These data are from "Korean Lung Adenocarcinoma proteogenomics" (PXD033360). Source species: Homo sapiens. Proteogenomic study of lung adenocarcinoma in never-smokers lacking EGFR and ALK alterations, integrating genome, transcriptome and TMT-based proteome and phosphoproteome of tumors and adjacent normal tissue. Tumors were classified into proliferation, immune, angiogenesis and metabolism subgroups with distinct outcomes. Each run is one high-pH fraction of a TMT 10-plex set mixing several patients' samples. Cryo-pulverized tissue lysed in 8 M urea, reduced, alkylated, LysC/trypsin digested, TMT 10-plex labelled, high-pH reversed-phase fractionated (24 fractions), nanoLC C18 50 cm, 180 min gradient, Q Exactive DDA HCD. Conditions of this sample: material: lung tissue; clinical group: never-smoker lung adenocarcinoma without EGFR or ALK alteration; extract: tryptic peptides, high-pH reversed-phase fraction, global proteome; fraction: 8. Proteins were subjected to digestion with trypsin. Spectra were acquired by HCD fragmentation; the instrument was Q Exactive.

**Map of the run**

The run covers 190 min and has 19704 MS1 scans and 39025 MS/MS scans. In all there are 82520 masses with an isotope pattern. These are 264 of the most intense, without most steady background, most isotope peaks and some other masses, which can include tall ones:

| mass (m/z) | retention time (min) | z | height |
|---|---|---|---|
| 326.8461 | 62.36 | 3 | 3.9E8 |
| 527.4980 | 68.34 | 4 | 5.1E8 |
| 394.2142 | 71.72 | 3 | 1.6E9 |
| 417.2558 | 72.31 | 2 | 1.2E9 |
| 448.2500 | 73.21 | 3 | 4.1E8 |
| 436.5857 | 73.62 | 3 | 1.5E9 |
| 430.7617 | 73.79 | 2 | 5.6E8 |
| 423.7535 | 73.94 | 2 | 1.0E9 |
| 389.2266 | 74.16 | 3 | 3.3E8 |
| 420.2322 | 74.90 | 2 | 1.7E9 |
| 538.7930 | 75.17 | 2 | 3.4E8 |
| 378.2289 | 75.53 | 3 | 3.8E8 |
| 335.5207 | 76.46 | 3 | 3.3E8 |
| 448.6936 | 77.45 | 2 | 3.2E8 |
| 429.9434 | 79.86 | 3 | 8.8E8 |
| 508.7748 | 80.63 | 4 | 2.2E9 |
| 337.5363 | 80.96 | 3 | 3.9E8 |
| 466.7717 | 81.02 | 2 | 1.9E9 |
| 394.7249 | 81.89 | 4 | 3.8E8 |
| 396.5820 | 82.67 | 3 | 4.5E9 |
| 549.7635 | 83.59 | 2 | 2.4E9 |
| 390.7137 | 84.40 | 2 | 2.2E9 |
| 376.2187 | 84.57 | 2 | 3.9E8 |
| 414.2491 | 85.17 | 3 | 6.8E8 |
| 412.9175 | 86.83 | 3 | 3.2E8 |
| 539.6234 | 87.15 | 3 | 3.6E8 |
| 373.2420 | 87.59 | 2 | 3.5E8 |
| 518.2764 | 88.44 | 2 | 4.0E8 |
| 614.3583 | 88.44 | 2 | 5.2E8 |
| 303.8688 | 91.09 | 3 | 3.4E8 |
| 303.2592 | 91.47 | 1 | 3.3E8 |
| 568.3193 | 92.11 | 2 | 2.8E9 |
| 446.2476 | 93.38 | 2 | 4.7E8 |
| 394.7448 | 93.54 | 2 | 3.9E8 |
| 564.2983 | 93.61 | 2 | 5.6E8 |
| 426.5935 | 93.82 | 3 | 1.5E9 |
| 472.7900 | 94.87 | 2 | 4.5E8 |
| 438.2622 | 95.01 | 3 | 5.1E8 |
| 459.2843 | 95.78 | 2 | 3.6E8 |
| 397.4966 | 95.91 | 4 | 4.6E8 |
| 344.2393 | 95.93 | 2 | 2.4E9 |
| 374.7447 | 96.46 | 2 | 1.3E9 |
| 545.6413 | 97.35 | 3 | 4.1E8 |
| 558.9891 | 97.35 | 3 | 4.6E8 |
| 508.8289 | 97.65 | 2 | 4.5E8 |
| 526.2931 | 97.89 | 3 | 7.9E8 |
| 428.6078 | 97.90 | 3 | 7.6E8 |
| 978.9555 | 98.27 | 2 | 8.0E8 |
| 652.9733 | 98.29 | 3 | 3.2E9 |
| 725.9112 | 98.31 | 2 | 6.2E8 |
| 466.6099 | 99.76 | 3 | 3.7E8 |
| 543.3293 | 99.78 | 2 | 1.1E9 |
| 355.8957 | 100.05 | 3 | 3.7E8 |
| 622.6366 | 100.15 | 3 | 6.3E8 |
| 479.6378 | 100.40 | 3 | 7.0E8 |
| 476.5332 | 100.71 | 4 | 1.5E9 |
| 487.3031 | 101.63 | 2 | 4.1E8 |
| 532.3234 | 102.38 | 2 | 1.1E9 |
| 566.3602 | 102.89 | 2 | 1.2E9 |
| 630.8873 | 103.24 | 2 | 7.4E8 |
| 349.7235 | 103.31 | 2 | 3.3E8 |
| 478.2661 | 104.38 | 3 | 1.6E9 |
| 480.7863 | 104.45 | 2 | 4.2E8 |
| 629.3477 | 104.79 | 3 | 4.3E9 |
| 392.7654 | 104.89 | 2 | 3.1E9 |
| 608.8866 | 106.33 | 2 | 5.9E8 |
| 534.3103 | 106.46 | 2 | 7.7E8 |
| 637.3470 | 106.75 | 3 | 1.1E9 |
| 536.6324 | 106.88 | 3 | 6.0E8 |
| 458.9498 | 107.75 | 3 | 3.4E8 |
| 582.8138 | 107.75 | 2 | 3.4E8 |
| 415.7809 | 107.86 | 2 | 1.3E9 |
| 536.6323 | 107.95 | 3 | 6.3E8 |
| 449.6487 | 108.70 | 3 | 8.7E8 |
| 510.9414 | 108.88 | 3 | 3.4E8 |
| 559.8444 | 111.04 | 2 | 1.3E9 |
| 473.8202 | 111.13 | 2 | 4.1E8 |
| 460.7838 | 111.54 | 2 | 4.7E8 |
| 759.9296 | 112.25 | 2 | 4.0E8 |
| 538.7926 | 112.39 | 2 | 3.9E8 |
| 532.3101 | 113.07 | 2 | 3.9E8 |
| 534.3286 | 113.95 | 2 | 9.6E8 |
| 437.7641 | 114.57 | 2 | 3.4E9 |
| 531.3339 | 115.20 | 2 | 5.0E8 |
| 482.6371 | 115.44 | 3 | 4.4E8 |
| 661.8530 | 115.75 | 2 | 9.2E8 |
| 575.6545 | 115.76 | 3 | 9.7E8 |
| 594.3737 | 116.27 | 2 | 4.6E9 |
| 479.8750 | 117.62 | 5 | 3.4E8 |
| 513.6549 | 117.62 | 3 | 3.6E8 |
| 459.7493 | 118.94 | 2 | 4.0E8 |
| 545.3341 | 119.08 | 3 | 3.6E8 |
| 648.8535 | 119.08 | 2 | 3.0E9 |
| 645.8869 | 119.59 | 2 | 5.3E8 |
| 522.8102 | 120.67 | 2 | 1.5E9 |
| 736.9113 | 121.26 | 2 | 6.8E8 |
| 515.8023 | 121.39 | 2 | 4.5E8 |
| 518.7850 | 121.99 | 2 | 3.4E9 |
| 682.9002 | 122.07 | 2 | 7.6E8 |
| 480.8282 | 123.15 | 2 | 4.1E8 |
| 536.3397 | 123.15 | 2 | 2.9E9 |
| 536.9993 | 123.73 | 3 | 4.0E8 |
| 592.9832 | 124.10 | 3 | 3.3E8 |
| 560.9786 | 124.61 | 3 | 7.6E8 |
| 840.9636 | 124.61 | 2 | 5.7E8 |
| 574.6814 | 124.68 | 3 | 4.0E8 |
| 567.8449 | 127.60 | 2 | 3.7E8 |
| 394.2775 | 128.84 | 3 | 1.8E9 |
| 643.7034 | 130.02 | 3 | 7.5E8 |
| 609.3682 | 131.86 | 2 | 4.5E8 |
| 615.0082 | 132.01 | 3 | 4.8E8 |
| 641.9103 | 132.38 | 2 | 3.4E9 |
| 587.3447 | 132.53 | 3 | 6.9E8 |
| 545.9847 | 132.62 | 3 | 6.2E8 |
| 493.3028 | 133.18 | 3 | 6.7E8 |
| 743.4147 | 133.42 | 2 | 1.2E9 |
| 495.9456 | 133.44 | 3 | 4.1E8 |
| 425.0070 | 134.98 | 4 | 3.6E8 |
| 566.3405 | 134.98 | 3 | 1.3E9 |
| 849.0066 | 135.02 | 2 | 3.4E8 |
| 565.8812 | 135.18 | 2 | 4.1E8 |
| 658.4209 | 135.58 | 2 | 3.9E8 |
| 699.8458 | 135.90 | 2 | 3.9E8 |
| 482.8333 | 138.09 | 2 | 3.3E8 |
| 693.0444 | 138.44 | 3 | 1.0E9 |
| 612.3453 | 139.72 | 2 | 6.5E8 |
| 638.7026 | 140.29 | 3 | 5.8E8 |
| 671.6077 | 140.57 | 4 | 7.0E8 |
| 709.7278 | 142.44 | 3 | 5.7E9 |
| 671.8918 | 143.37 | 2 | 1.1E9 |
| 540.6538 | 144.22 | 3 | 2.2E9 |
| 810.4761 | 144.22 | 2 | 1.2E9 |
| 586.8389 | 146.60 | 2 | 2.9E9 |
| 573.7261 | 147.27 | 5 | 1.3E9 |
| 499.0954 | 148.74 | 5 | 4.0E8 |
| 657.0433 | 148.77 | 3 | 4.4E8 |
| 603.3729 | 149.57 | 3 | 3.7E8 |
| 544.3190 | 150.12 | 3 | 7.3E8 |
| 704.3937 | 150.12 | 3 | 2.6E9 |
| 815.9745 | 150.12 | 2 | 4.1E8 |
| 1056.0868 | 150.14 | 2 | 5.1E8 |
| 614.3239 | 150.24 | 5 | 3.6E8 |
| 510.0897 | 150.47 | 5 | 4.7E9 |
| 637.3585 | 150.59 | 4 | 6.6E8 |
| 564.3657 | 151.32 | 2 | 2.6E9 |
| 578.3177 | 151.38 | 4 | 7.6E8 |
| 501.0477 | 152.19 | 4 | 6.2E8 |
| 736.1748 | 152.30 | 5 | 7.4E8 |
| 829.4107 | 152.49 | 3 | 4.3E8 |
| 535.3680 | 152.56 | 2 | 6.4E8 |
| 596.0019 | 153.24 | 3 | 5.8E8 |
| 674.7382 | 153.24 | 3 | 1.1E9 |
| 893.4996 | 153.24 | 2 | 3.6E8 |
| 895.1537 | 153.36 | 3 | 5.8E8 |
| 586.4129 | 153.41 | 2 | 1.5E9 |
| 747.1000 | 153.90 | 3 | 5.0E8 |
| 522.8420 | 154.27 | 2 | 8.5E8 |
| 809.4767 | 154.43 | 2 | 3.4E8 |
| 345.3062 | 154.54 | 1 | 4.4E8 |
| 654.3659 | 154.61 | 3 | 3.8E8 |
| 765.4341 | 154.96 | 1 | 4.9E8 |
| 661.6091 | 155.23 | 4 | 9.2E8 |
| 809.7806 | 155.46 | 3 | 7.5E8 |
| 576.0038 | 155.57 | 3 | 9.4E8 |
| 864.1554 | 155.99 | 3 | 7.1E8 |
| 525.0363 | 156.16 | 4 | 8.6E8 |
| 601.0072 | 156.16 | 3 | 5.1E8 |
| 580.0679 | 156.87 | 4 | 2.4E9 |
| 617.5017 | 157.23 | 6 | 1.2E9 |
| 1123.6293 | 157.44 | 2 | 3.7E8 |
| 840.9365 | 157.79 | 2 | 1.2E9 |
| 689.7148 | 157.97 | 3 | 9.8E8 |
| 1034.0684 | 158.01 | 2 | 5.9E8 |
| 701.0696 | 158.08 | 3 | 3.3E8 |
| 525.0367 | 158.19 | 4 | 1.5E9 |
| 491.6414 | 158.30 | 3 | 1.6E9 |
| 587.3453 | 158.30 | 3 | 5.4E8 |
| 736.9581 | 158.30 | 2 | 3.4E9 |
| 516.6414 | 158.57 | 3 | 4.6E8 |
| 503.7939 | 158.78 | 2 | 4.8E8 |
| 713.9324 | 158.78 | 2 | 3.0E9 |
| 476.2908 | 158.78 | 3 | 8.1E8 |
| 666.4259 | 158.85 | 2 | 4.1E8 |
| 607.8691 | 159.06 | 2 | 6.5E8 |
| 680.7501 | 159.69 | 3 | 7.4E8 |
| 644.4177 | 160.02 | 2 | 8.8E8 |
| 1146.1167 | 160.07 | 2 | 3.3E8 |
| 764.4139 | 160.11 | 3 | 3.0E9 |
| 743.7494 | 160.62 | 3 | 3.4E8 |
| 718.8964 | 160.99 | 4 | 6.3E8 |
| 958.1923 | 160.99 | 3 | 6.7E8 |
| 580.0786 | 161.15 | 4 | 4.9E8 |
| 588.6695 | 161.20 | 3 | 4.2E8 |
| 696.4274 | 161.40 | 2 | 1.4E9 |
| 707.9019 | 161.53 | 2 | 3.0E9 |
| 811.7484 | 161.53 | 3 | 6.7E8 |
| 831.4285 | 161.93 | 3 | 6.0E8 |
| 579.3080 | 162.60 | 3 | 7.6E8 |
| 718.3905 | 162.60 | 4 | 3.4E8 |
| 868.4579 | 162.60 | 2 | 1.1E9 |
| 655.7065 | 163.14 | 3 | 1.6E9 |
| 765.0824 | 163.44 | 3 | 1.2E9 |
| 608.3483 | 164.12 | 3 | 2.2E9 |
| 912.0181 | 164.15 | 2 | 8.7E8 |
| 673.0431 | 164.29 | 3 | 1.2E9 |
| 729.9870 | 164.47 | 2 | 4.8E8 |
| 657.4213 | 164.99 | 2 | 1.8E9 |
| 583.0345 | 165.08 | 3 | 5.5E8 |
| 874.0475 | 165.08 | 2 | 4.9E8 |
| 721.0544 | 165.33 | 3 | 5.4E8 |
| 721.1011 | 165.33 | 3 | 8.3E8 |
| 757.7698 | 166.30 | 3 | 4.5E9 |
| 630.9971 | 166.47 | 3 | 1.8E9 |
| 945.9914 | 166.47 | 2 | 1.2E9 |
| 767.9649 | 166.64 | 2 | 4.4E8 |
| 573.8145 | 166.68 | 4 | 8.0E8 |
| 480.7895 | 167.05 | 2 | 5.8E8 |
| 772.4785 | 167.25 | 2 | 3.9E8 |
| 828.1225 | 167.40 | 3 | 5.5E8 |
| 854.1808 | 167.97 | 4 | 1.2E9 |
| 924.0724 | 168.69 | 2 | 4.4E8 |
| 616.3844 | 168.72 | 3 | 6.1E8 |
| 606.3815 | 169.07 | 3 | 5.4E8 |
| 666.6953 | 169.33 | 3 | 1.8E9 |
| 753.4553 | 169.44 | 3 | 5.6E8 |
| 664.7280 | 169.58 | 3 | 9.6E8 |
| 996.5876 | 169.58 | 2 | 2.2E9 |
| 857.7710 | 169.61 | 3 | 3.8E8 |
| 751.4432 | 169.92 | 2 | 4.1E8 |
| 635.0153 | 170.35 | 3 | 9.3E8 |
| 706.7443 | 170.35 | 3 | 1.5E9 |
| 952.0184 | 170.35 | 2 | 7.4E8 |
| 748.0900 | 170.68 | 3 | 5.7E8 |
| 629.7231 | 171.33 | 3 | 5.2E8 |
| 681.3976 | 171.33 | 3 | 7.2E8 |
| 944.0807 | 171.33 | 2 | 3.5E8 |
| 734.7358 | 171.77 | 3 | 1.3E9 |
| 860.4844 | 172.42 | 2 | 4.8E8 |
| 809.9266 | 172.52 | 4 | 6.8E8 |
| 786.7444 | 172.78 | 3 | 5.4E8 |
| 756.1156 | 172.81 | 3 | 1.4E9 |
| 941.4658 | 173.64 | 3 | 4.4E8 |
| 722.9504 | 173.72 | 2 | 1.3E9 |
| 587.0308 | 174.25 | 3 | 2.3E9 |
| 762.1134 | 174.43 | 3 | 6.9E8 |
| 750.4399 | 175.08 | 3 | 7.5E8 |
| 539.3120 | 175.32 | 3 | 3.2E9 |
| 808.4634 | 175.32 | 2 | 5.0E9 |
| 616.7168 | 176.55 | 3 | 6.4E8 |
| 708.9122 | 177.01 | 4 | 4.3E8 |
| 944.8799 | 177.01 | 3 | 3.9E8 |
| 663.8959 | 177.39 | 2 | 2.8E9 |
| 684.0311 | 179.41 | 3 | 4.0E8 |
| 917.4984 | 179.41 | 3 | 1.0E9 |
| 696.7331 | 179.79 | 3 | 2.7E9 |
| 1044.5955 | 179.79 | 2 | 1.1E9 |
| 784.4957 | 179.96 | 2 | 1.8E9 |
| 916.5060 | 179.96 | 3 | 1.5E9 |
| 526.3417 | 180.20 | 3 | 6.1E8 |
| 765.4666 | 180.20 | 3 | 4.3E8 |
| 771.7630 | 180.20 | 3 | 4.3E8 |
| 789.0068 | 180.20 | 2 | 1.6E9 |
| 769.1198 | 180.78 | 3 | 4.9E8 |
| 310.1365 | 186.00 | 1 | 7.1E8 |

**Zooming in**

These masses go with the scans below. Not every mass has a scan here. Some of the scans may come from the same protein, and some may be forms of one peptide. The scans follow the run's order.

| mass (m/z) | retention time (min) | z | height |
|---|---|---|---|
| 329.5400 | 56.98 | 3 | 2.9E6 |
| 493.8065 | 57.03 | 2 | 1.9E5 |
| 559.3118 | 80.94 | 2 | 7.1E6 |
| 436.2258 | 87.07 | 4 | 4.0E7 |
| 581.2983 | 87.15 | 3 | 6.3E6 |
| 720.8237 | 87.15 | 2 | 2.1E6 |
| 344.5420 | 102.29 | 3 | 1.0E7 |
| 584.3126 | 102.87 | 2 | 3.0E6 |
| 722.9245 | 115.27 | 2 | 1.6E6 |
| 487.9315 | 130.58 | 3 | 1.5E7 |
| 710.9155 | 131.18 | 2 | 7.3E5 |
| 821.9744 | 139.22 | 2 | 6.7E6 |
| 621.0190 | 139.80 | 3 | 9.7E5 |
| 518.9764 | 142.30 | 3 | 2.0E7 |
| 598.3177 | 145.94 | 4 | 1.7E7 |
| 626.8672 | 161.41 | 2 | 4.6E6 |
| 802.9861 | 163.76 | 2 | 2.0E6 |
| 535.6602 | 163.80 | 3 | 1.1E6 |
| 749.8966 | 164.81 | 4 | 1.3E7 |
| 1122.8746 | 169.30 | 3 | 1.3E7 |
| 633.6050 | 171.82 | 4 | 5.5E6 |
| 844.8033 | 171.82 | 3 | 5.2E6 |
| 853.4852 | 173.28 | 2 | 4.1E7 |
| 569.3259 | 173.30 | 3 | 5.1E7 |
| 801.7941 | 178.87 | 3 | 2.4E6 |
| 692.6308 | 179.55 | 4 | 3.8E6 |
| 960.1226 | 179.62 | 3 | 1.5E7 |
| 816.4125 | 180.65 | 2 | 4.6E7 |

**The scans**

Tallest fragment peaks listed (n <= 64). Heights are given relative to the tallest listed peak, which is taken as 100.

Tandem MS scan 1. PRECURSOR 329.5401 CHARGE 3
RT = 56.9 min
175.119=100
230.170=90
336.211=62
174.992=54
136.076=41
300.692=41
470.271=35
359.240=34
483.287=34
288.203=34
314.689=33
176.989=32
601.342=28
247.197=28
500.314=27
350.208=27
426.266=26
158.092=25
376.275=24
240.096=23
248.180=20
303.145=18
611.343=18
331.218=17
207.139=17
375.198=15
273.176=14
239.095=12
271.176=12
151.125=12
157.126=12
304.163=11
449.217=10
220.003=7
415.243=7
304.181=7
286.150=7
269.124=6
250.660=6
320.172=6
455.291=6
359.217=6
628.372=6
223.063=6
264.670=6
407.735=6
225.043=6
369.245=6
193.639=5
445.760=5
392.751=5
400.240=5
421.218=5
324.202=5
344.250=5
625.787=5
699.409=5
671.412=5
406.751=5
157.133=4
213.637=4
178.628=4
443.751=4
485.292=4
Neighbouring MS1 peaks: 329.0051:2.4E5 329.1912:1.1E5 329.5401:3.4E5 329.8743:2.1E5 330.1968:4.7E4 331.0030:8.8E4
Top candidate: (+229.16)-RGGQALR
Probability: 95%
From: Phosphoglycerate mutase 1 (PGAM1, P18669) (or a close relative)
Peak annotations:
158.09  y1-17
175.12  y1
193.64  b1^2
213.64  b2-17^2
230.17  tag ion
250.66  b3^2
271.18  y2-17
288.20  y2
314.69  b4^2
350.21  b5^2
359.24  y3
406.75  b6^2
426.27  b2-17
470.27  y4-17
483.29  b3-17
500.31  b3
601.34  y6
611.34  b4-17
628.37  b4
671.41  a5
699.41  b5

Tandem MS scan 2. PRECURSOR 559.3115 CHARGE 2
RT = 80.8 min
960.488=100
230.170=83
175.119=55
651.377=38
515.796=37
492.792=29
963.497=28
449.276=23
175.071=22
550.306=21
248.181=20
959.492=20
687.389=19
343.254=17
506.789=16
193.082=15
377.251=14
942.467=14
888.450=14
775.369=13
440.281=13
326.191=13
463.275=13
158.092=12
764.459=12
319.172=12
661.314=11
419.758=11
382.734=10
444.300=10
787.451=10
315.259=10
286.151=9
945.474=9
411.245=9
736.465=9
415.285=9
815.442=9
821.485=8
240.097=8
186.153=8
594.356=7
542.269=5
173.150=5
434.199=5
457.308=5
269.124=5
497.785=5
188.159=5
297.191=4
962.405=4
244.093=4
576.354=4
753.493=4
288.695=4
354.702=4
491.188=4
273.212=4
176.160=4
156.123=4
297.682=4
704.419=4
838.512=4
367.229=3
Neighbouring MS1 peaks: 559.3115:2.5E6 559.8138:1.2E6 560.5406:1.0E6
Top candidate: (+229.16)-LTDQQQR
Probability: 50%
Not ruled out: other [50%]
From: Calmodulin-regulated spectrin-associated protein 3 (CAMSAP3, Q9P1Y5), if the peptide is right
Peak annotations:
158.09  y1-17
175.12  y1
230.17  tag ion
286.15  y2-17
315.26  a1
343.25  b1
444.30  b2
542.27  y4-17
550.31  precursor-18^2
687.39  b4
775.37  y6
787.45  a5
815.44  b5

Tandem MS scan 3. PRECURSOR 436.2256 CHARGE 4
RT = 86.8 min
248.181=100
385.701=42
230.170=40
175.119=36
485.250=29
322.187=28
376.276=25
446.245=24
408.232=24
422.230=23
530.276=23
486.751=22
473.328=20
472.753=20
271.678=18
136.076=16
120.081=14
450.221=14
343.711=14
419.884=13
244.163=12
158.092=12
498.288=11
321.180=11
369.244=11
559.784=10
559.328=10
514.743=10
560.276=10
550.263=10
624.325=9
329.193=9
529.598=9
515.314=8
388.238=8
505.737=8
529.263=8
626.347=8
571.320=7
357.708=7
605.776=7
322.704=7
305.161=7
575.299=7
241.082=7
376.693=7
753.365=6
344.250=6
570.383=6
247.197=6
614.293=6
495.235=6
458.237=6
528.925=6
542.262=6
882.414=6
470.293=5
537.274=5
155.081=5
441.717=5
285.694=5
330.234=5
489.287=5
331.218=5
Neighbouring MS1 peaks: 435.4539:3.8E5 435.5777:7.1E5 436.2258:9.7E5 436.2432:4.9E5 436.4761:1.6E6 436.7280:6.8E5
Top candidate: (+229.16)-REQAEEERYFR
Probability: 99%
From: ATPase inhibitor, mitochondrial (ATP5IF1, Q9UII2)
Peak annotations:
120.08  Imm-F
136.08  Imm-Y
158.09  y1-17
175.12  y1
230.17  tag ion
305.16  y2-17
321.18  y4^2
322.19  y2
357.71  b4^2
376.69  y5-18^2
385.70  y5^2
419.88  b8^3
422.23  b5^2
450.22  y6^2
485.25  y3
486.75  b6^2
498.29  b2-17
505.74  y7-18^2
514.74  y7^2
515.31  b2
542.26  b7-18^2
550.26  y8^2
605.78  y9-17^2
614.29  y9^2
624.33  y4-17
626.35  b3-17
753.37  y5-17
882.41  y6-17

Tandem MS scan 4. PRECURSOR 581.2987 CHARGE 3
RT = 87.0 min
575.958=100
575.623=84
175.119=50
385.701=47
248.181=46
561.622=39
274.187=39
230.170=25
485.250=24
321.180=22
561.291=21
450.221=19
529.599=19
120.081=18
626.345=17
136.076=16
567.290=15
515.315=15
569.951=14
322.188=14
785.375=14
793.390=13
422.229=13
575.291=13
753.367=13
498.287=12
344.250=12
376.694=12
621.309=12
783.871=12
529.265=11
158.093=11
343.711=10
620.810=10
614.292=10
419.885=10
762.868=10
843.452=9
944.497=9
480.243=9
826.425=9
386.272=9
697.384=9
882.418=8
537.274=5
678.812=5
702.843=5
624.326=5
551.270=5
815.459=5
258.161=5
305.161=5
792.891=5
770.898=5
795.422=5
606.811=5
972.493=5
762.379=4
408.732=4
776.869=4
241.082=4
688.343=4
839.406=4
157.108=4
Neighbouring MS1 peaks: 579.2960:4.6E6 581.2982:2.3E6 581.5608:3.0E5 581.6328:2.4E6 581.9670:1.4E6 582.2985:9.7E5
Same neutral mass as scan 3, at another charge and at about the same time. Recurring here: that scan's b5^2, y1, y2, y3, y4^2, y5^2, y6^2 and y9^2.
Top candidate: (+229.16)-REQAEEERYFR
Probability: 99%
From: ATPase inhibitor, mitochondrial (ATP5IF1, Q9UII2)
Peak annotations:
120.08  Imm-F
136.08  Imm-Y
157.11  y1-18
158.09  y1-17
175.12  y1
230.17  tag ion
258.16  b2^2
305.16  y2-17
321.18  y4^2
322.19  y2
376.69  y5-18^2
385.70  y5^2
386.27  b1
422.23  b5^2
450.22  y6^2
485.25  y3
498.29  b2-17
515.32  b2
551.27  b7^2
575.29  precursor-18^3
575.62  precursor-17^3
575.96  precursor-17^3 iso1
614.29  y9^2
620.81  b8-17^2
621.31  b8-17^2 iso1
624.33  y4-17
626.35  b3-17
678.81  y10^2
697.38  b4-17
753.37  y5-17
815.46  a5
826.43  b5-17
843.45  b5
882.42  y6-17
944.50  a6
972.49  b6

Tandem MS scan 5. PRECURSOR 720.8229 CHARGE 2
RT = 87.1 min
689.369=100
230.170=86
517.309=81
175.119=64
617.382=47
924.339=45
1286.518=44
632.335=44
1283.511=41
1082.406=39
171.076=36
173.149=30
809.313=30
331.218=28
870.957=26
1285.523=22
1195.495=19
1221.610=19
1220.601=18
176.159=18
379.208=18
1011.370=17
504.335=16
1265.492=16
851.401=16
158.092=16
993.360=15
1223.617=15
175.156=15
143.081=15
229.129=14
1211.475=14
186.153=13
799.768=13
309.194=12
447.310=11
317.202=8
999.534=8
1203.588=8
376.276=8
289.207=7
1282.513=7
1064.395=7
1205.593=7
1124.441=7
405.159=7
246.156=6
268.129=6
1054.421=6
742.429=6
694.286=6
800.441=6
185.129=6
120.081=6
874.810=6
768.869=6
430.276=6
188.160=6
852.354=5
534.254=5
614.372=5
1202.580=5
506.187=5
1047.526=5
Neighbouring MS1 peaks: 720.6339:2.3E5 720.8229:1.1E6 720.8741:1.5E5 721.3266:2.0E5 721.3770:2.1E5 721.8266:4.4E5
Top candidate: (+229.16)-SGC(+57.02)C(+57.02)DDSALAR
Probability: 99%
From: Calmodulin-regulated spectrin-associated protein 3 (CAMSAP3, Q9P1Y5)
Peak annotations:
158.09  y1-17
175.12  y1
229.13  y2-17
230.17  tag ion
246.16  y2
289.21  a1
317.20  b1
430.28  y4
517.31  y5
534.25  b3
632.34  y6
694.29  b4
809.31  b5
924.34  b6
993.36  b7-18
1011.37  b7
1064.40  b8-18
1082.41  b8
1124.44  y10
1195.50  b9

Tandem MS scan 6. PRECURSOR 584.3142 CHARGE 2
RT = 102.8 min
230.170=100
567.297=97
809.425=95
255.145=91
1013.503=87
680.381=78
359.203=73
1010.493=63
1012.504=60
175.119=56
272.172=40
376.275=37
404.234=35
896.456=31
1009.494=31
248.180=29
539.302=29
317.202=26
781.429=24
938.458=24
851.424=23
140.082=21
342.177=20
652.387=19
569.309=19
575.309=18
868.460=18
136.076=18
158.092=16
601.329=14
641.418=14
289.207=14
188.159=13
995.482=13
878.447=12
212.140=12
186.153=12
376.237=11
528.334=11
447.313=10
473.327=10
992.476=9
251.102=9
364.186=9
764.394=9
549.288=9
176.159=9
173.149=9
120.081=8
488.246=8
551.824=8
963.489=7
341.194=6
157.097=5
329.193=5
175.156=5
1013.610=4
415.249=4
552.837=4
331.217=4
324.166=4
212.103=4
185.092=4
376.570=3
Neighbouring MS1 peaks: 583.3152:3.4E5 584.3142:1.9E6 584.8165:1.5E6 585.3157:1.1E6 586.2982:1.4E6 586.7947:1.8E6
Top candidate: (+229.16)-SSYLESPR
Probability: 99%
From: YLP motif-containing protein 1 (YLPM1, P49750)
Peak annotations:
136.08  Imm-Y
157.10  int(SP-28)
158.09  y1-17
175.12  y1
185.09  int(SP)
230.17  tag ion
251.10  int(SY)
255.15  y2-17
272.17  y2
289.21  a1
317.20  b1
341.19  y3-18
342.18  y3-17
359.20  y3
364.19  int(SYL)
376.24  a2
404.23  b2
488.25  y4
539.30  a3
549.29  b3-18
567.30  b3
575.31  precursor-18^2
601.33  y5
652.39  a4
680.38  b4
764.39  y6
781.43  a5
809.43  b5
851.42  y7
868.46  a6
878.45  b6-18
896.46  b6

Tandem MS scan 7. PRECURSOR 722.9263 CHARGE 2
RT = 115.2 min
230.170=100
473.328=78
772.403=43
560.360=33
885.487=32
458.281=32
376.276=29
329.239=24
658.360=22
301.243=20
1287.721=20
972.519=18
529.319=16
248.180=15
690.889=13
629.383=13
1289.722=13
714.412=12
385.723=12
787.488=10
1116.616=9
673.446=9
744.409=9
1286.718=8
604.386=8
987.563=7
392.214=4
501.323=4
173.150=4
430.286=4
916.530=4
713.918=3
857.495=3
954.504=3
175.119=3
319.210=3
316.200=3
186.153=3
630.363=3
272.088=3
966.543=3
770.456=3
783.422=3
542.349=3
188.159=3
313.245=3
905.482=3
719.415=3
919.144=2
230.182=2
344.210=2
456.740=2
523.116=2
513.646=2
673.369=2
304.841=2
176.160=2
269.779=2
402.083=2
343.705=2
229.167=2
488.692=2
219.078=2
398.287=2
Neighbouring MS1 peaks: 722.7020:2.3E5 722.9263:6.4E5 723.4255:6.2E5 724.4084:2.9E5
Top candidate: (+229.16)-VEAENISPK(+229.16)
Probability: 99%
From: Cordon-bleu protein-like 1 (COBLL1, Q53SF7)
Peak annotations:
230.17  tag ion
301.24  a1
329.24  b1
376.28  y1
430.29  a2
458.28  b2
473.33  y2
501.32  a3
529.32  b3
542.35  y3-18
560.36  y3
630.36  a4
658.36  b4
673.45  y4
713.92  precursor-18^2
714.41  precursor-17^2
744.41  a5
770.46  y5-17
772.40  b5
787.49  y5
857.50  a6
885.49  b6
916.53  y6
954.50  b7-18
972.52  b7
987.56  y7
1116.62  y8

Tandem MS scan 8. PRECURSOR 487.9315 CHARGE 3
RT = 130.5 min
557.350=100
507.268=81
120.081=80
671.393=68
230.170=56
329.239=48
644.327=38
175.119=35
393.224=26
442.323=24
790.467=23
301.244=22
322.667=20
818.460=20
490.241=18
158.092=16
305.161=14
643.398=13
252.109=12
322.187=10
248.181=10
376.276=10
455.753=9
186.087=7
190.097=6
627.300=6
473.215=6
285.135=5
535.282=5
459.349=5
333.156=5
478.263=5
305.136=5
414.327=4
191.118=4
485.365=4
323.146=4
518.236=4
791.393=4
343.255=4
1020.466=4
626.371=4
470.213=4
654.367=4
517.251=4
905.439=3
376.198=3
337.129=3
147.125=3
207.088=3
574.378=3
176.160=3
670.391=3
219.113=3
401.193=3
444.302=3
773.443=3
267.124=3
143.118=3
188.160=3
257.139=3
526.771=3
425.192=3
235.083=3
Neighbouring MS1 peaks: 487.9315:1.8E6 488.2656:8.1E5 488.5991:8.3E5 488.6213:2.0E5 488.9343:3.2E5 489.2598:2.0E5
Top candidate: (+229.16)-VIDNFHNAFR
Probability: 99%
From: UDP-glucose 4-epimerase (GALE, Q14376)
Peak annotations:
120.08  Imm-F
158.09  y1-17
175.12  y1
186.09  int(NA)
191.12  int(AF-28)
219.11  int(AF)
230.17  tag ion
252.11  int(HN)
257.14  int(FH-28)
285.14  int(FH)
301.24  a1
305.16  y2-17
322.19  y2
322.67  y5^2
323.15  int(HNA)
329.24  b1
333.16  int(NAF)
376.20  y3-17
393.22  y3
414.33  a2
442.32  b2
470.21  int(FHNA)
478.26  b6^2
490.24  y4-17
507.27  y4
526.77  b7-17^2
535.28  b7^2
557.35  b3
627.30  y5-17
643.40  a4
644.33  y5
654.37  b4-17
671.39  b4
790.47  a5
791.39  y6
818.46  b5
905.44  y7
1020.47  y8

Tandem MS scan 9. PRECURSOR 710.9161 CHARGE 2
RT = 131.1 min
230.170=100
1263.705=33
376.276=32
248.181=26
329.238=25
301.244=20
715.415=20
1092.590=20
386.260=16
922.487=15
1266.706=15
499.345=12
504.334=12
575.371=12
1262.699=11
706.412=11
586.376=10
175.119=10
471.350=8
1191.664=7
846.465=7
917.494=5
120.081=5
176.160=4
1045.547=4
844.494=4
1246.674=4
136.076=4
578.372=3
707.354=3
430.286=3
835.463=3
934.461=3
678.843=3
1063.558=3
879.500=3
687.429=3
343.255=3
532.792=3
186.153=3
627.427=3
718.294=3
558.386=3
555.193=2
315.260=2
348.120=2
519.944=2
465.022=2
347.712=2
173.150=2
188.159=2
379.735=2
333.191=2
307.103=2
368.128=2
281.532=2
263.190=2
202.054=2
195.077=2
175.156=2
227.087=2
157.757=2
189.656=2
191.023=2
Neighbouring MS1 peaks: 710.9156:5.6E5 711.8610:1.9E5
Top candidate: (+229.16)-VGLSEMAQK(+229.16)
Probability: 99%
From: ATPase family gene 2 protein homolog A (AFG2A, Q8NB90)
Peak annotations:
230.17  tag ion
301.24  a1
329.24  b1
348.12  int(SEM)
376.28  y1
386.26  b2
471.35  a3
499.35  b3
504.33  y2
558.39  a4
575.37  y3
586.38  b4
706.41  y4
715.42  b5
846.47  b6
917.49  b7
922.49  y6
1045.55  b8
1092.59  y8

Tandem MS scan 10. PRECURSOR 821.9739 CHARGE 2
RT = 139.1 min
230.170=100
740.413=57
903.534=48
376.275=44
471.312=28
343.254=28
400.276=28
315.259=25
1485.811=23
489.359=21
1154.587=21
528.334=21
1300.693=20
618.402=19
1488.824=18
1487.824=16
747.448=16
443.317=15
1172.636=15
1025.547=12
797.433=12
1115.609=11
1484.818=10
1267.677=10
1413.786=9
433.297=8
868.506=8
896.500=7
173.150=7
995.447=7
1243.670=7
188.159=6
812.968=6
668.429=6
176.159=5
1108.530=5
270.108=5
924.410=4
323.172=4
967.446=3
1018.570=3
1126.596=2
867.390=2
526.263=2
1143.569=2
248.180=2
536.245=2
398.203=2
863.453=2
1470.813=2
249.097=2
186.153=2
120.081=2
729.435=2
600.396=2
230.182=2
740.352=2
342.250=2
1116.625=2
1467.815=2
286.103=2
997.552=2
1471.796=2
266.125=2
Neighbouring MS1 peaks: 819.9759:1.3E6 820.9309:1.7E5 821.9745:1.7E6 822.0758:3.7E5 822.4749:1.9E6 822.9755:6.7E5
Top candidate: (+229.16)-LGAGPDGVEEIK(+229.16)
Probability: 99%
From: Ribosomal protein S6 kinase alpha-3 (RPS6KA3, P51812)
Peak annotations:
230.17  tag ion
270.11  int(GPD)
315.26  a1
343.25  b1
376.28  y1
400.28  b2
443.32  a3
471.31  b3
489.36  y2
528.33  b4
600.40  y3-18
618.40  y3
729.44  y4-18
740.41  b6
747.45  y4
797.43  b7
812.97  precursor-18^2
868.51  a8
896.50  b8
903.53  y6
997.55  a9
1018.57  y7
1025.55  b9
1115.61  y8
1126.60  a10
1154.59  b10
1172.64  y9
1243.67  y10
1267.68  b11
1300.69  y11

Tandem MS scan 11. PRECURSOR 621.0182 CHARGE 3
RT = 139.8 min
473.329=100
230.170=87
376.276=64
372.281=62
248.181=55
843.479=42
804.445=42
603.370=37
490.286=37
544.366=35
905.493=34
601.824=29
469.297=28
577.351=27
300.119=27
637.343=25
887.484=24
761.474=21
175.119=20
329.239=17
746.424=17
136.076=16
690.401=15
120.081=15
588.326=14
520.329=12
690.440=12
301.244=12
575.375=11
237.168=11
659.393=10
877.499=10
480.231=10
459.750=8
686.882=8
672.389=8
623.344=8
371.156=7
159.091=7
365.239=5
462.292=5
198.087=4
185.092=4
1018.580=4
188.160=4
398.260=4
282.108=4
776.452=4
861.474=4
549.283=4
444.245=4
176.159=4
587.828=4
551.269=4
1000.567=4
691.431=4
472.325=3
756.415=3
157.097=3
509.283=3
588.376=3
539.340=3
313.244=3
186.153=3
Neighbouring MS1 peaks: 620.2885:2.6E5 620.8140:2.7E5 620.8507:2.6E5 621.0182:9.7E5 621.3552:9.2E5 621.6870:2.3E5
Top candidate: (+229.16)-PYISNTLPSDAPK(+229.16)
Probability: 99%
From: Cordon-bleu protein-like 1 (COBLL1, Q53SF7)
Peak annotations:
136.08  Imm-Y
157.10  int(PS-28)
185.09  int(PS)
230.17  tag ion
237.17  y2^2
282.11  int(PSD-18)
300.12  int(PSD)
371.16  int(PSDA)
376.28  y1
462.29  a2
473.33  y2
490.29  b2
544.37  y3
575.38  a3
603.37  b3
659.39  y4
672.39  b4-18
690.40  b4
746.42  y5
776.45  a5
804.45  b5
843.48  y6
877.50  a6
887.48  b6-18
905.49  b6
1000.57  b7-18
1018.58  b7

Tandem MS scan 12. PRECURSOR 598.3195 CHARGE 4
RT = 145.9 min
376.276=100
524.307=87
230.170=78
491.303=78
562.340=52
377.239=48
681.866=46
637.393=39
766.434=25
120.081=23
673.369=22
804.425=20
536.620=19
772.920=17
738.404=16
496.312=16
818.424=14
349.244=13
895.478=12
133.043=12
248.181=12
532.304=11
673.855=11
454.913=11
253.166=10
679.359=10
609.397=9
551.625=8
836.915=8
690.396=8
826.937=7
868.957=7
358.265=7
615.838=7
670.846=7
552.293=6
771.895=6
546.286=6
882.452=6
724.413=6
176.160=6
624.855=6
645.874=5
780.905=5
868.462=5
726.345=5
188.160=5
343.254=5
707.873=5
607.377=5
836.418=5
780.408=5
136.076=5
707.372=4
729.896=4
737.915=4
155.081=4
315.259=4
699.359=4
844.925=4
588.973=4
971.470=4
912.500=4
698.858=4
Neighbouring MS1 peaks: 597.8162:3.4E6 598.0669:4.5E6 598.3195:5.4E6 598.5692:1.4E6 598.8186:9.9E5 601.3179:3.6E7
Top candidate: (+229.16)-FFIEEM(+15.99)IRDLC(+57.02)QADK(+229.16) isolated at M+1
Probability: 90%
From: UDP-glucose 4-epimerase (GALE, Q14376)
Peak annotations:
120.08  Imm-F
133.04  Imm-C(cam)
230.17  tag ion
349.24  a1
358.27  y1-18
376.28  y1
377.24  b1
491.30  y2
496.31  a2
524.31  b2
562.34  y3
609.40  a3
637.39  b3
673.37  y4-17
690.40  y4
766.43  b4
895.48  b5

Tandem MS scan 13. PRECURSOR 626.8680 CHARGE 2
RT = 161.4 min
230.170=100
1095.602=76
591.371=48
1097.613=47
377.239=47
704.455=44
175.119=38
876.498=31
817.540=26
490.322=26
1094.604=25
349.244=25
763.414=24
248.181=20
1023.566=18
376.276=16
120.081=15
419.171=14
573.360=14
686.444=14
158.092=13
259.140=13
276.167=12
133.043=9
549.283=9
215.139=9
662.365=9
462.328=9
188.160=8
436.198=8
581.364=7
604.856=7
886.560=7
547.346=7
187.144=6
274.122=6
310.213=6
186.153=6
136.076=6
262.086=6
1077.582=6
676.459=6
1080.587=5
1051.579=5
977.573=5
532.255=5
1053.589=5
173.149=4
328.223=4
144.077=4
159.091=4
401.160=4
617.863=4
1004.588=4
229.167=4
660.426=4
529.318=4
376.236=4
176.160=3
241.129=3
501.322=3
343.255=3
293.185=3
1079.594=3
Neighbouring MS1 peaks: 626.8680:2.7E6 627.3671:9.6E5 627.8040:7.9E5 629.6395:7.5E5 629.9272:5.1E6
Top candidate: (+229.16)-FITILC(+57.02)TR
Probability: 99%
From: Annexin A8 (ANXA8, P13928) (or a close relative)
Peak annotations:
120.08  Imm-F
133.04  Imm-C(cam)
158.09  y1-17
175.12  y1
187.14  int(IT-28)
215.14  int(IT)
230.17  tag ion
259.14  y2-17
262.09  int(C(+57.02)T)
274.12  int(LC(+57.02))
276.17  y2
310.21  int(ITI-18)
328.22  int(ITI)
349.24  a1
377.24  b1
419.17  y3-17
436.20  y3
462.33  a2
490.32  b2
532.26  y4-17
549.28  y4
573.36  b3-18
591.37  b3
617.86  precursor-18^2
662.37  y5
676.46  a4
686.44  b4-18
704.46  b4
763.41  y6
817.54  b5
876.50  y7
977.57  b6

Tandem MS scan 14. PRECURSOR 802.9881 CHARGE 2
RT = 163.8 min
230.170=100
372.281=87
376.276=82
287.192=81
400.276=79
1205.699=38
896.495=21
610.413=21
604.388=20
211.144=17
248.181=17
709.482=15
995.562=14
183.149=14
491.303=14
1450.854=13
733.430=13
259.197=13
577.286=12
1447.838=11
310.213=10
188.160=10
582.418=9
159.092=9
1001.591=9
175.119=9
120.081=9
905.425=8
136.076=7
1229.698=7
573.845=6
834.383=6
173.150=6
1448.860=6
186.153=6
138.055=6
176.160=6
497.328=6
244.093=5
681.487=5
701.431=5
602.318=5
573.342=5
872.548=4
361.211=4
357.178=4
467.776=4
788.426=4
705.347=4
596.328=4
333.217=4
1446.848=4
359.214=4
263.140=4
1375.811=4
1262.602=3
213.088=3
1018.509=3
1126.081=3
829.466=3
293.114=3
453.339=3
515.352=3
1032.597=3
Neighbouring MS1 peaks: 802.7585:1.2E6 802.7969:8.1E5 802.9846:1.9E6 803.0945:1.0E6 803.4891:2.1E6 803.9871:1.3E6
Top candidate: (+229.16)-GIPIVYELDK(+229.16)
Probability: 99%
From: Phosphoglycerate mutase 1 (PGAM1, P18669) (or a close relative)
Peak annotations:
136.08  Imm-Y
183.15  int(IP-28)
211.14  int(IP)
230.17  tag ion
259.20  a1
263.14  int(VY)
287.19  b1
293.11  int(YE)
310.21  int(PIV)
372.28  a2
376.28  y1
400.28  b2
491.30  y2
497.33  b3
582.42  a4
602.32  int(PIVYE)
604.39  y3
610.41  b4
681.49  a5
709.48  b5
733.43  y4
872.55  b6
896.50  y5
995.56  y6
1001.59  b7
1205.70  y8
1229.70  b9

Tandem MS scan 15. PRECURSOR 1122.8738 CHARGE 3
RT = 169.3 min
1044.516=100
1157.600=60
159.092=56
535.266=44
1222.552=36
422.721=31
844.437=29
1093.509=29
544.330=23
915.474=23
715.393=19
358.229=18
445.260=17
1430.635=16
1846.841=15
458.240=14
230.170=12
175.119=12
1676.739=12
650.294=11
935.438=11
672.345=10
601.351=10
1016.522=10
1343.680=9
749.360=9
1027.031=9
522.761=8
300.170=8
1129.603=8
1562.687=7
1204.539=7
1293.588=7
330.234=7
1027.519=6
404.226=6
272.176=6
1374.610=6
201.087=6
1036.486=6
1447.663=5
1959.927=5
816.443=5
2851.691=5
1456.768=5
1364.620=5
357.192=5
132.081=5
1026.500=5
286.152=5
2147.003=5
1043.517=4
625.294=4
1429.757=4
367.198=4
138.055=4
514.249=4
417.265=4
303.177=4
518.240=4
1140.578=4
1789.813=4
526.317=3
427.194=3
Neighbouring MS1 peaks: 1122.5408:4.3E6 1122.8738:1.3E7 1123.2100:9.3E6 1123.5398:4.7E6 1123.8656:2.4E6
Top candidate: (+229.16)-QSVGNEAEIWLGLNDM(+15.99)AAEGTWVDMTGAR
Probability: 99%
From: Tetranectin (CLEC3B, P05452)
Peak annotations:
159.09  Imm-W
175.12  y1
201.09  int(EA)
230.17  tag ion
272.18  int(IW-28)
286.15  y3-17
300.17  int(IW)
303.18  y3
330.23  a1
357.19  int(WLG)
358.23  b1
404.23  y4
417.27  a2
445.26  b2
518.24  y5-17
526.32  b3-18
535.27  y5
544.33  b3
601.35  b4
650.29  y6
715.39  b5
749.36  y7
816.44  a6
844.44  b6
915.47  b7
935.44  y8
1016.52  a8
1026.50  b8-18
1036.49  y9
1044.52  b8
1093.51  y10
1129.60  a9
1140.58  b9-17
1157.60  b9
1204.54  y11-18
1222.55  y11
1293.59  y12
1343.68  b10
1364.62  y13
1447.66  y14-64
1456.77  b11
1562.69  y15-64
1676.74  y16-64
1789.81  y17-64
1846.84  y18-64
1959.93  y19-64

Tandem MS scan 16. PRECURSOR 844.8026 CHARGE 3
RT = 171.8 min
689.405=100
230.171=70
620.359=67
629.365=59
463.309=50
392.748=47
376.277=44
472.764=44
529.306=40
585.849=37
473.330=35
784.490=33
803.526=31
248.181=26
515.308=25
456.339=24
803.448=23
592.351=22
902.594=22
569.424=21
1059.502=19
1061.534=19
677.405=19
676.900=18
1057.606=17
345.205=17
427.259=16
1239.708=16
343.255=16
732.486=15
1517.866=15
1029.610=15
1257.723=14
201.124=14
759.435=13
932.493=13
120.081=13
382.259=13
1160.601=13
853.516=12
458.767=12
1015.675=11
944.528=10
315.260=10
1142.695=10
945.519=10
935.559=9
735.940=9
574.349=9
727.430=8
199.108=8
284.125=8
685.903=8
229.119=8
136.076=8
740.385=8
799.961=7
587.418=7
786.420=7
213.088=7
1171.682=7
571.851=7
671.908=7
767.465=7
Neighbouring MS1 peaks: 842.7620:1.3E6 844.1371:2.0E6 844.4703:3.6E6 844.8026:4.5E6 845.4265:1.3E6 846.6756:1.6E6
Top candidate: (+229.16)-RAIVDC(+57.02)IISIVEENPESK(+229.16) isolated at M+2
Probability: 99%
From: Coatomer subunit gamma-2 (COPG2, Q9UBF2)
Peak annotations:
201.12  int(IS)
229.12  int(VE)
230.17  tag ion
345.21  y4^2
376.28  y1
392.75  b5^2
463.31  y2
472.76  b6^2
529.31  b7^2
585.85  b8^2
592.35  y3
620.36  b9-18^2
629.37  b9^2
676.90  b10-18^2
677.41  b10-18^2 iso1
685.90  b10^2
689.41  y4
767.47  b5-17
784.49  b5
786.42  y5-17
799.96  b12^2
803.45  y5
932.49  y6
944.53  b6
1029.61  a7
1057.61  b7
1061.53  y7
1160.60  y8
1239.71  b9-18
1257.72  b9

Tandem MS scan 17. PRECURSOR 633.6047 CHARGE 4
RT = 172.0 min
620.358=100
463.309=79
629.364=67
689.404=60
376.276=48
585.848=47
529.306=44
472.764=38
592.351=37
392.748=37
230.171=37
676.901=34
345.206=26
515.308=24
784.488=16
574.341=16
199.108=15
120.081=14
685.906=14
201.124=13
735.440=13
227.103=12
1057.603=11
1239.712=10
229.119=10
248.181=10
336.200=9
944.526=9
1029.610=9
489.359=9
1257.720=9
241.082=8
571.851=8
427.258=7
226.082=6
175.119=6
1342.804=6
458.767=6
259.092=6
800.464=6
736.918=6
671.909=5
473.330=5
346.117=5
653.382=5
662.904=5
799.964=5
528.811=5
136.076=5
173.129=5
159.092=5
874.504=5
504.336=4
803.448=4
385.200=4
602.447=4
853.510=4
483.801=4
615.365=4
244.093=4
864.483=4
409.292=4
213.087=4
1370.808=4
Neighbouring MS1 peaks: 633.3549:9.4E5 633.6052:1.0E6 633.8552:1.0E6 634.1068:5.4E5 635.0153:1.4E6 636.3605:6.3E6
Top candidate: (+229.16)-RAIVDC(+57.02)IISIVEENPESK(+229.16) isolated at M+1
Probability: 99%
From: Coatomer subunit gamma-2 (COPG2, Q9UBF2)
Peak annotations:
173.13  int(IS-28)
199.11  int(PE-28)
201.12  int(IS)
226.08  int(EN-18)
227.10  int(PE)
229.12  int(VE)
230.17  tag ion
241.08  int(EE-18)
244.09  int(EN)
259.09  int(EE)
336.20  y4-18^2
345.21  y4^2
376.28  y1
392.75  b5^2
463.31  y2
472.76  b6^2
529.31  b7^2
574.34  y3-18
585.85  b8^2
592.35  y3
620.36  b9-18^2
629.36  b9^2
676.90  b10-18^2
685.91  b10^2
689.40  y4
735.44  b11^2
784.49  b5
799.96  b12^2
800.46  b12^2 iso1
803.45  y5
864.48  b13^2
944.53  b6
1029.61  a7
1057.60  b7
1239.71  b9-18
1257.72  b9
1342.80  a10
1370.81  b10

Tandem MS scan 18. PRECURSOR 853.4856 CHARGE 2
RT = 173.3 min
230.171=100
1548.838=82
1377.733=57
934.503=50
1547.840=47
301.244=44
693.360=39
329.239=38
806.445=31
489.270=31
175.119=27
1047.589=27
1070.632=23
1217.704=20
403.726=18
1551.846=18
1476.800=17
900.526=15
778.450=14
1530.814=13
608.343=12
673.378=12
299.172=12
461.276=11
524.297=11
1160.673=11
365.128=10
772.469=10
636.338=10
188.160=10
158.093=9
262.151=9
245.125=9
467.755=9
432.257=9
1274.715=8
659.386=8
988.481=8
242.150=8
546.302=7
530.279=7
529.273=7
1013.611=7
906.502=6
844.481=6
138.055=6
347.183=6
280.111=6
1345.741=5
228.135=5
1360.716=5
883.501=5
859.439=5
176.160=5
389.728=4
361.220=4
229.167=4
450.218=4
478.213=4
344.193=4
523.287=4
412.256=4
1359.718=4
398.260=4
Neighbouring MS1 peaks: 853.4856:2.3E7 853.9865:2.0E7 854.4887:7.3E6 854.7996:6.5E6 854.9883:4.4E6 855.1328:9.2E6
Top candidate: (+229.16)-VC(+57.02)FGIQLLNAVSR
Probability: 99%
From: Monoglyceride lipase (MGLL, Q99685)
Peak annotations:
158.09  y1-17
175.12  y1
228.14  int(LN)
230.17  tag ion
242.15  int(IQ)
245.13  y2-17
262.15  y2
299.17  int(GIQ)
301.24  a1
329.24  b1
344.19  y3-17
361.22  y3
365.13  int(C(+57.02)FG)
412.26  int(GIQL)
432.26  y4
461.28  a2
478.21  int(C(+57.02)FGI)
489.27  b2
529.27  y5-17
546.30  y5
608.34  a3
636.34  b3
659.39  y6
693.36  b4
772.47  y7
778.45  a5
806.45  b5
844.48  precursor-18^2
883.50  y8-17
900.53  y8
906.50  a6
934.50  b6
1013.61  y9
1047.59  b7
1070.63  y10
1160.67  b8
1217.70  y11
1274.72  b9
1345.74  b10
1359.72  y12-18
1360.72  y12-17
1377.73  y12

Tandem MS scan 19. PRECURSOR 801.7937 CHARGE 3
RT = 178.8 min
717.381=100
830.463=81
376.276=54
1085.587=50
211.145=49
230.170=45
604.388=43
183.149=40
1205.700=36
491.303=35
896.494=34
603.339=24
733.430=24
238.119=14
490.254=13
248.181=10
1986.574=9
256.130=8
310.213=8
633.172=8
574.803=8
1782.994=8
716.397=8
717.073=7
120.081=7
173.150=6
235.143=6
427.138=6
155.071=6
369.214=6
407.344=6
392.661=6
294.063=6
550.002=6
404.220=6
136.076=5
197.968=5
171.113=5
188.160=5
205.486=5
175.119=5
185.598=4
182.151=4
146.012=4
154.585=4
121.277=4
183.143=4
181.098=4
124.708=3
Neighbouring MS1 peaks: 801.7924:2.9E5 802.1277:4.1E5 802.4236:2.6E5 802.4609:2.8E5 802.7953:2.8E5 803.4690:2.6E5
Relative to scan 14, the neutral mass is about 798.40 Da heavier. The peaks in common include scan 14's y1, y2, y3, y4, y5 and y8. Shifted by that mass: that scan's b1 to 1085.59 (b8 here).
Top candidate: (+229.16)-MELNLPTGIPIVYELDK(+229.16)
Probability: 99%
From: Phosphoglycerate mutase 1 (PGAM1, P18669) (or a close relative)
Peak annotations:
136.08  Imm-Y
171.11  int(GI)
183.15  int(LP-28)
211.15  int(LP)
230.17  tag ion
238.12  int(PTG-18)
256.13  int(PTG)
310.21  int(PIV)
369.21  int(LPTG)
376.28  y1
490.25  b2
491.30  y2
603.34  b3
604.39  y3
716.40  y4-17
717.38  b4
733.43  y4
830.46  b5
896.49  y5
1085.59  b8
1205.70  y8

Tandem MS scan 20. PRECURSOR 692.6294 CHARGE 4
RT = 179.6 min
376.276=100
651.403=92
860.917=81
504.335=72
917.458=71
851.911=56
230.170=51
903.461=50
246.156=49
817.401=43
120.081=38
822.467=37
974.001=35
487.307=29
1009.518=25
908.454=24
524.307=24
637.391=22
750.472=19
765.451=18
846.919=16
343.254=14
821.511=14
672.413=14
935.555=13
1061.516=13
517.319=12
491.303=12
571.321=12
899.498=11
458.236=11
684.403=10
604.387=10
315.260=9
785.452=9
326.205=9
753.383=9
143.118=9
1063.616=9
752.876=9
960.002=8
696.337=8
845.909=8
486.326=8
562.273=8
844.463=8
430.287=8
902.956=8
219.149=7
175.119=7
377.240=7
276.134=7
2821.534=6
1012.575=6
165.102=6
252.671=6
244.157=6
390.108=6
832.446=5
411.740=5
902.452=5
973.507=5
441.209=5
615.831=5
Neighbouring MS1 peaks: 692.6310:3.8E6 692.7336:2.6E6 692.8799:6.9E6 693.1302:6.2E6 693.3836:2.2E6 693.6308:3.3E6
Top candidate: not identified

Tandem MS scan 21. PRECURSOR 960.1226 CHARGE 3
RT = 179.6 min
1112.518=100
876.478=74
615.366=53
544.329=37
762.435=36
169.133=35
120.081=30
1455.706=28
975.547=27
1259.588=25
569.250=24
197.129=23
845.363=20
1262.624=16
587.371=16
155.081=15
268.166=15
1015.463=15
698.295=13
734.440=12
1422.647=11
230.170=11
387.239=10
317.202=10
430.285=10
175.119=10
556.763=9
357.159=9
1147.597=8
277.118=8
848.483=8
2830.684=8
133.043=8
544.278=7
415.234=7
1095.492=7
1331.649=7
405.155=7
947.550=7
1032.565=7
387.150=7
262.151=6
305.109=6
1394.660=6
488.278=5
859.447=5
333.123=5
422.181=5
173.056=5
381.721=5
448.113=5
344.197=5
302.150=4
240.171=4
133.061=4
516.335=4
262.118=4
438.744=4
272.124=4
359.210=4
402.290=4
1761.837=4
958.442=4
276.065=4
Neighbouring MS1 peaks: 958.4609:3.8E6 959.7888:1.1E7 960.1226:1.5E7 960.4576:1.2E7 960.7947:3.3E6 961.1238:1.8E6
Top candidate: (+229.16)-SLNAFNVGDDC(+57.02)PVFPGLFEFC(+57.02)SR isolated at M+1
Probability: 99%
From: Histone deacetylase 3 (HDAC3, O15379)
Peak annotations:
120.08  Imm-F
133.04  Imm-C(cam)
155.08  int(PG)
169.13  int(PV-28)
173.06  int(GD)
175.12  y1
197.13  int(PV)
230.17  tag ion
262.12  int(FN)
262.15  y2
268.17  int(PGL)
272.12  int(VGD)
276.07  int(DC(+57.02))
277.12  int(FE)
302.15  int(FPG)
317.20  b1
344.20  int(PVF)
357.16  int(C(+57.02)PV)
387.15  int(VGDD)
402.29  a2
405.16  y3-17
415.23  int(FPGL)
422.18  y3
430.29  b2
448.11  int(GDDC(+57.02))
516.34  a3
544.28  int(PGLFE)
544.33  b3
556.76  y9^2
569.25  y4
587.37  a4
615.37  b4
698.30  y5
734.44  a5
762.44  b5
845.36  y6
848.48  a6
859.45  b6-17
876.48  b6
947.55  a7
958.44  y7
975.55  b7
1015.46  y8
1032.57  b8
1095.49  y9-17
1112.52  y9
1147.60  b9
1259.59  y10
1262.62  b10
1394.66  a11
1422.65  b11
1455.71  y12

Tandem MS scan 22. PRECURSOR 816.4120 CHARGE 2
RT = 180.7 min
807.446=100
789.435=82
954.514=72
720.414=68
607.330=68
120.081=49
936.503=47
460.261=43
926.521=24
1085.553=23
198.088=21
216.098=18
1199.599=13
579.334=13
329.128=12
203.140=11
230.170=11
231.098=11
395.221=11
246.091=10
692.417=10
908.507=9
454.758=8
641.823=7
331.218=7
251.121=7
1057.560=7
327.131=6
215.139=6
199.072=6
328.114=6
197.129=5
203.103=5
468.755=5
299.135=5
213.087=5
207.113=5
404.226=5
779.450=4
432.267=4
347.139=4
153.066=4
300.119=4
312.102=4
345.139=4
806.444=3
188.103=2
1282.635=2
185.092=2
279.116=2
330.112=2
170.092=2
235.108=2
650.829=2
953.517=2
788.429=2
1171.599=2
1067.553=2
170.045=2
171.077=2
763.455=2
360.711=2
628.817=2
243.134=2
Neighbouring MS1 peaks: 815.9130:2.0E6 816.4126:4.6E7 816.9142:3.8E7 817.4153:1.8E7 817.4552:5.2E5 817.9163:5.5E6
Top candidate: (+229.16)-TEFLSFMNTELA
Probability: 99%
From: Protein S100-A11 (S100A11, P31949)
Peak annotations:
120.08  Imm-F
188.10  int(NT-28)
198.09  int(NT-18)
203.10  int(TE-28)
203.14  y2
207.11  int(SF-28)
213.09  int(TE-18)
215.14  int(EL-28)
216.10  int(NT)
230.17  tag ion
231.10  int(TE)
235.11  int(SF)
243.13  int(EL)
246.09  int(MN)
251.12  int(FM-28)
279.12  int(FM)
327.13  int(NTE-18)
329.13  int(MNT-18)
331.22  b1
345.14  int(NTE)
347.14  int(MNT)
432.27  a2
460.26  b2
579.33  a3
607.33  b3
692.42  a4
720.41  b4
779.45  a5
789.44  b5-18
807.45  b5
926.52  a6
936.50  b6-18
954.51  b6
1057.56  a7
1067.55  b7-18
1085.55  b7
1171.60  a8
1199.60  b8
1282.64  b9-18

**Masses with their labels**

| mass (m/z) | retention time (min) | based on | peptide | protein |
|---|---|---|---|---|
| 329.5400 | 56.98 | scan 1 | (+229.16)-RGGQALR | PGAM1 (or a close relative) |
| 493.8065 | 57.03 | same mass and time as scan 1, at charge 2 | (+229.16)-RGGQALR | PGAM1 (or a close relative) |
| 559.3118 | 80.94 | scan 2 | (+229.16)-LTDQQQR (uncertain) | CAMSAP3, if the peptide is right |
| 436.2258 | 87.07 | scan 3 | (+229.16)-REQAEEERYFR | ATP5IF1 |
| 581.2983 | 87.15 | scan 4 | (+229.16)-REQAEEERYFR | ATP5IF1 |
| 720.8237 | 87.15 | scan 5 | (+229.16)-SGC(+57.02)C(+57.02)DDSALAR | CAMSAP3 |
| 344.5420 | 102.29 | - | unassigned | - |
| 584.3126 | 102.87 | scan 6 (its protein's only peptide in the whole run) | (+229.16)-SSYLESPR | YLPM1 (rests on one peptide) |
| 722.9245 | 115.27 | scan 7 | (+229.16)-VEAENISPK(+229.16) | COBLL1 |
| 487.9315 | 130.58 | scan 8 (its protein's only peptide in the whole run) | (+229.16)-VIDNFHNAFR | GALE (rests on one peptide) |
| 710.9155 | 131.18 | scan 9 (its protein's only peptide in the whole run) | (+229.16)-VGLSEMAQK(+229.16) | AFG2A (rests on one peptide) |
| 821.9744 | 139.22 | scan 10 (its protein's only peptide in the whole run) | (+229.16)-LGAGPDGVEEIK(+229.16) | RPS6KA3 (rests on one peptide) |
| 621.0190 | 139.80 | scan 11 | (+229.16)-PYISNTLPSDAPK(+229.16) | COBLL1 |
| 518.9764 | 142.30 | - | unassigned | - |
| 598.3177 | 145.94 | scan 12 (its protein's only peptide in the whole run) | (+229.16)-FFIEEM(+15.99)IRDLC(+57.02)QADK(+229.16) isolated at M+1 | GALE (rests on one peptide) |
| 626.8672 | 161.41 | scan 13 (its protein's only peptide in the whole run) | (+229.16)-FITILC(+57.02)TR | ANXA8 (or a close relative) (rests on one peptide) |
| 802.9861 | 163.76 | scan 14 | (+229.16)-GIPIVYELDK(+229.16) | PGAM1 (or a close relative) |
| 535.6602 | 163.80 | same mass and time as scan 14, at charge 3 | (+229.16)-GIPIVYELDK(+229.16) | PGAM1 (or a close relative) |
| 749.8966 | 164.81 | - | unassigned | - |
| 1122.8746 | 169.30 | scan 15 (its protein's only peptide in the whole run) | (+229.16)-QSVGNEAEIWLGLNDM(+15.99)AAEGTWVDMTGAR | CLEC3B (rests on one peptide) |
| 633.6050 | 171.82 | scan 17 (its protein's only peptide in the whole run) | (+229.16)-RAIVDC(+57.02)IISIVEENPESK(+229.16) isolated at M+1 | COPG2 (rests on one peptide) |
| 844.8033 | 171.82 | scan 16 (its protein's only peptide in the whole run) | (+229.16)-RAIVDC(+57.02)IISIVEENPESK(+229.16) isolated at M+2 | COPG2 (rests on one peptide) |
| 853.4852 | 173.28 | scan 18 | (+229.16)-VC(+57.02)FGIQLLNAVSR | MGLL |
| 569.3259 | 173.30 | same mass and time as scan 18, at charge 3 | (+229.16)-VC(+57.02)FGIQLLNAVSR | MGLL |
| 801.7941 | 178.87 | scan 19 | (+229.16)-MELNLPTGIPIVYELDK(+229.16) | PGAM1 (or a close relative) |
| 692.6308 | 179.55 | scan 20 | unassigned | - |
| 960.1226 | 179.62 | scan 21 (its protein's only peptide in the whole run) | (+229.16)-SLNAFNVGDDC(+57.02)PVFPGLFEFC(+57.02)SR isolated at M+1 | HDAC3 (rests on one peptide) |
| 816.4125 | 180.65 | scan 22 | (+229.16)-TEFLSFMNTELA | S100A11 |

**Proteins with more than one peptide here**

- Scans 1, 14 and 19: 3 peptides of Phosphoglycerate mutase 1 (PGAM1, P18669). These scans cover residues 40-46 and 206-222 of its 254 residues. Each could also come from a close relative.
- Scans 7 and 11: 2 peptides of Cordon-bleu protein-like 1 (COBLL1, Q53SF7). These scans cover residues 279-291 and 432-440 of its 1128 residues.
- Scans 8 and 12: 2 peptides of UDP-glucose 4-epimerase (GALE, Q14376). These scans cover residues 31-40 and 162-176 of its 348 residues.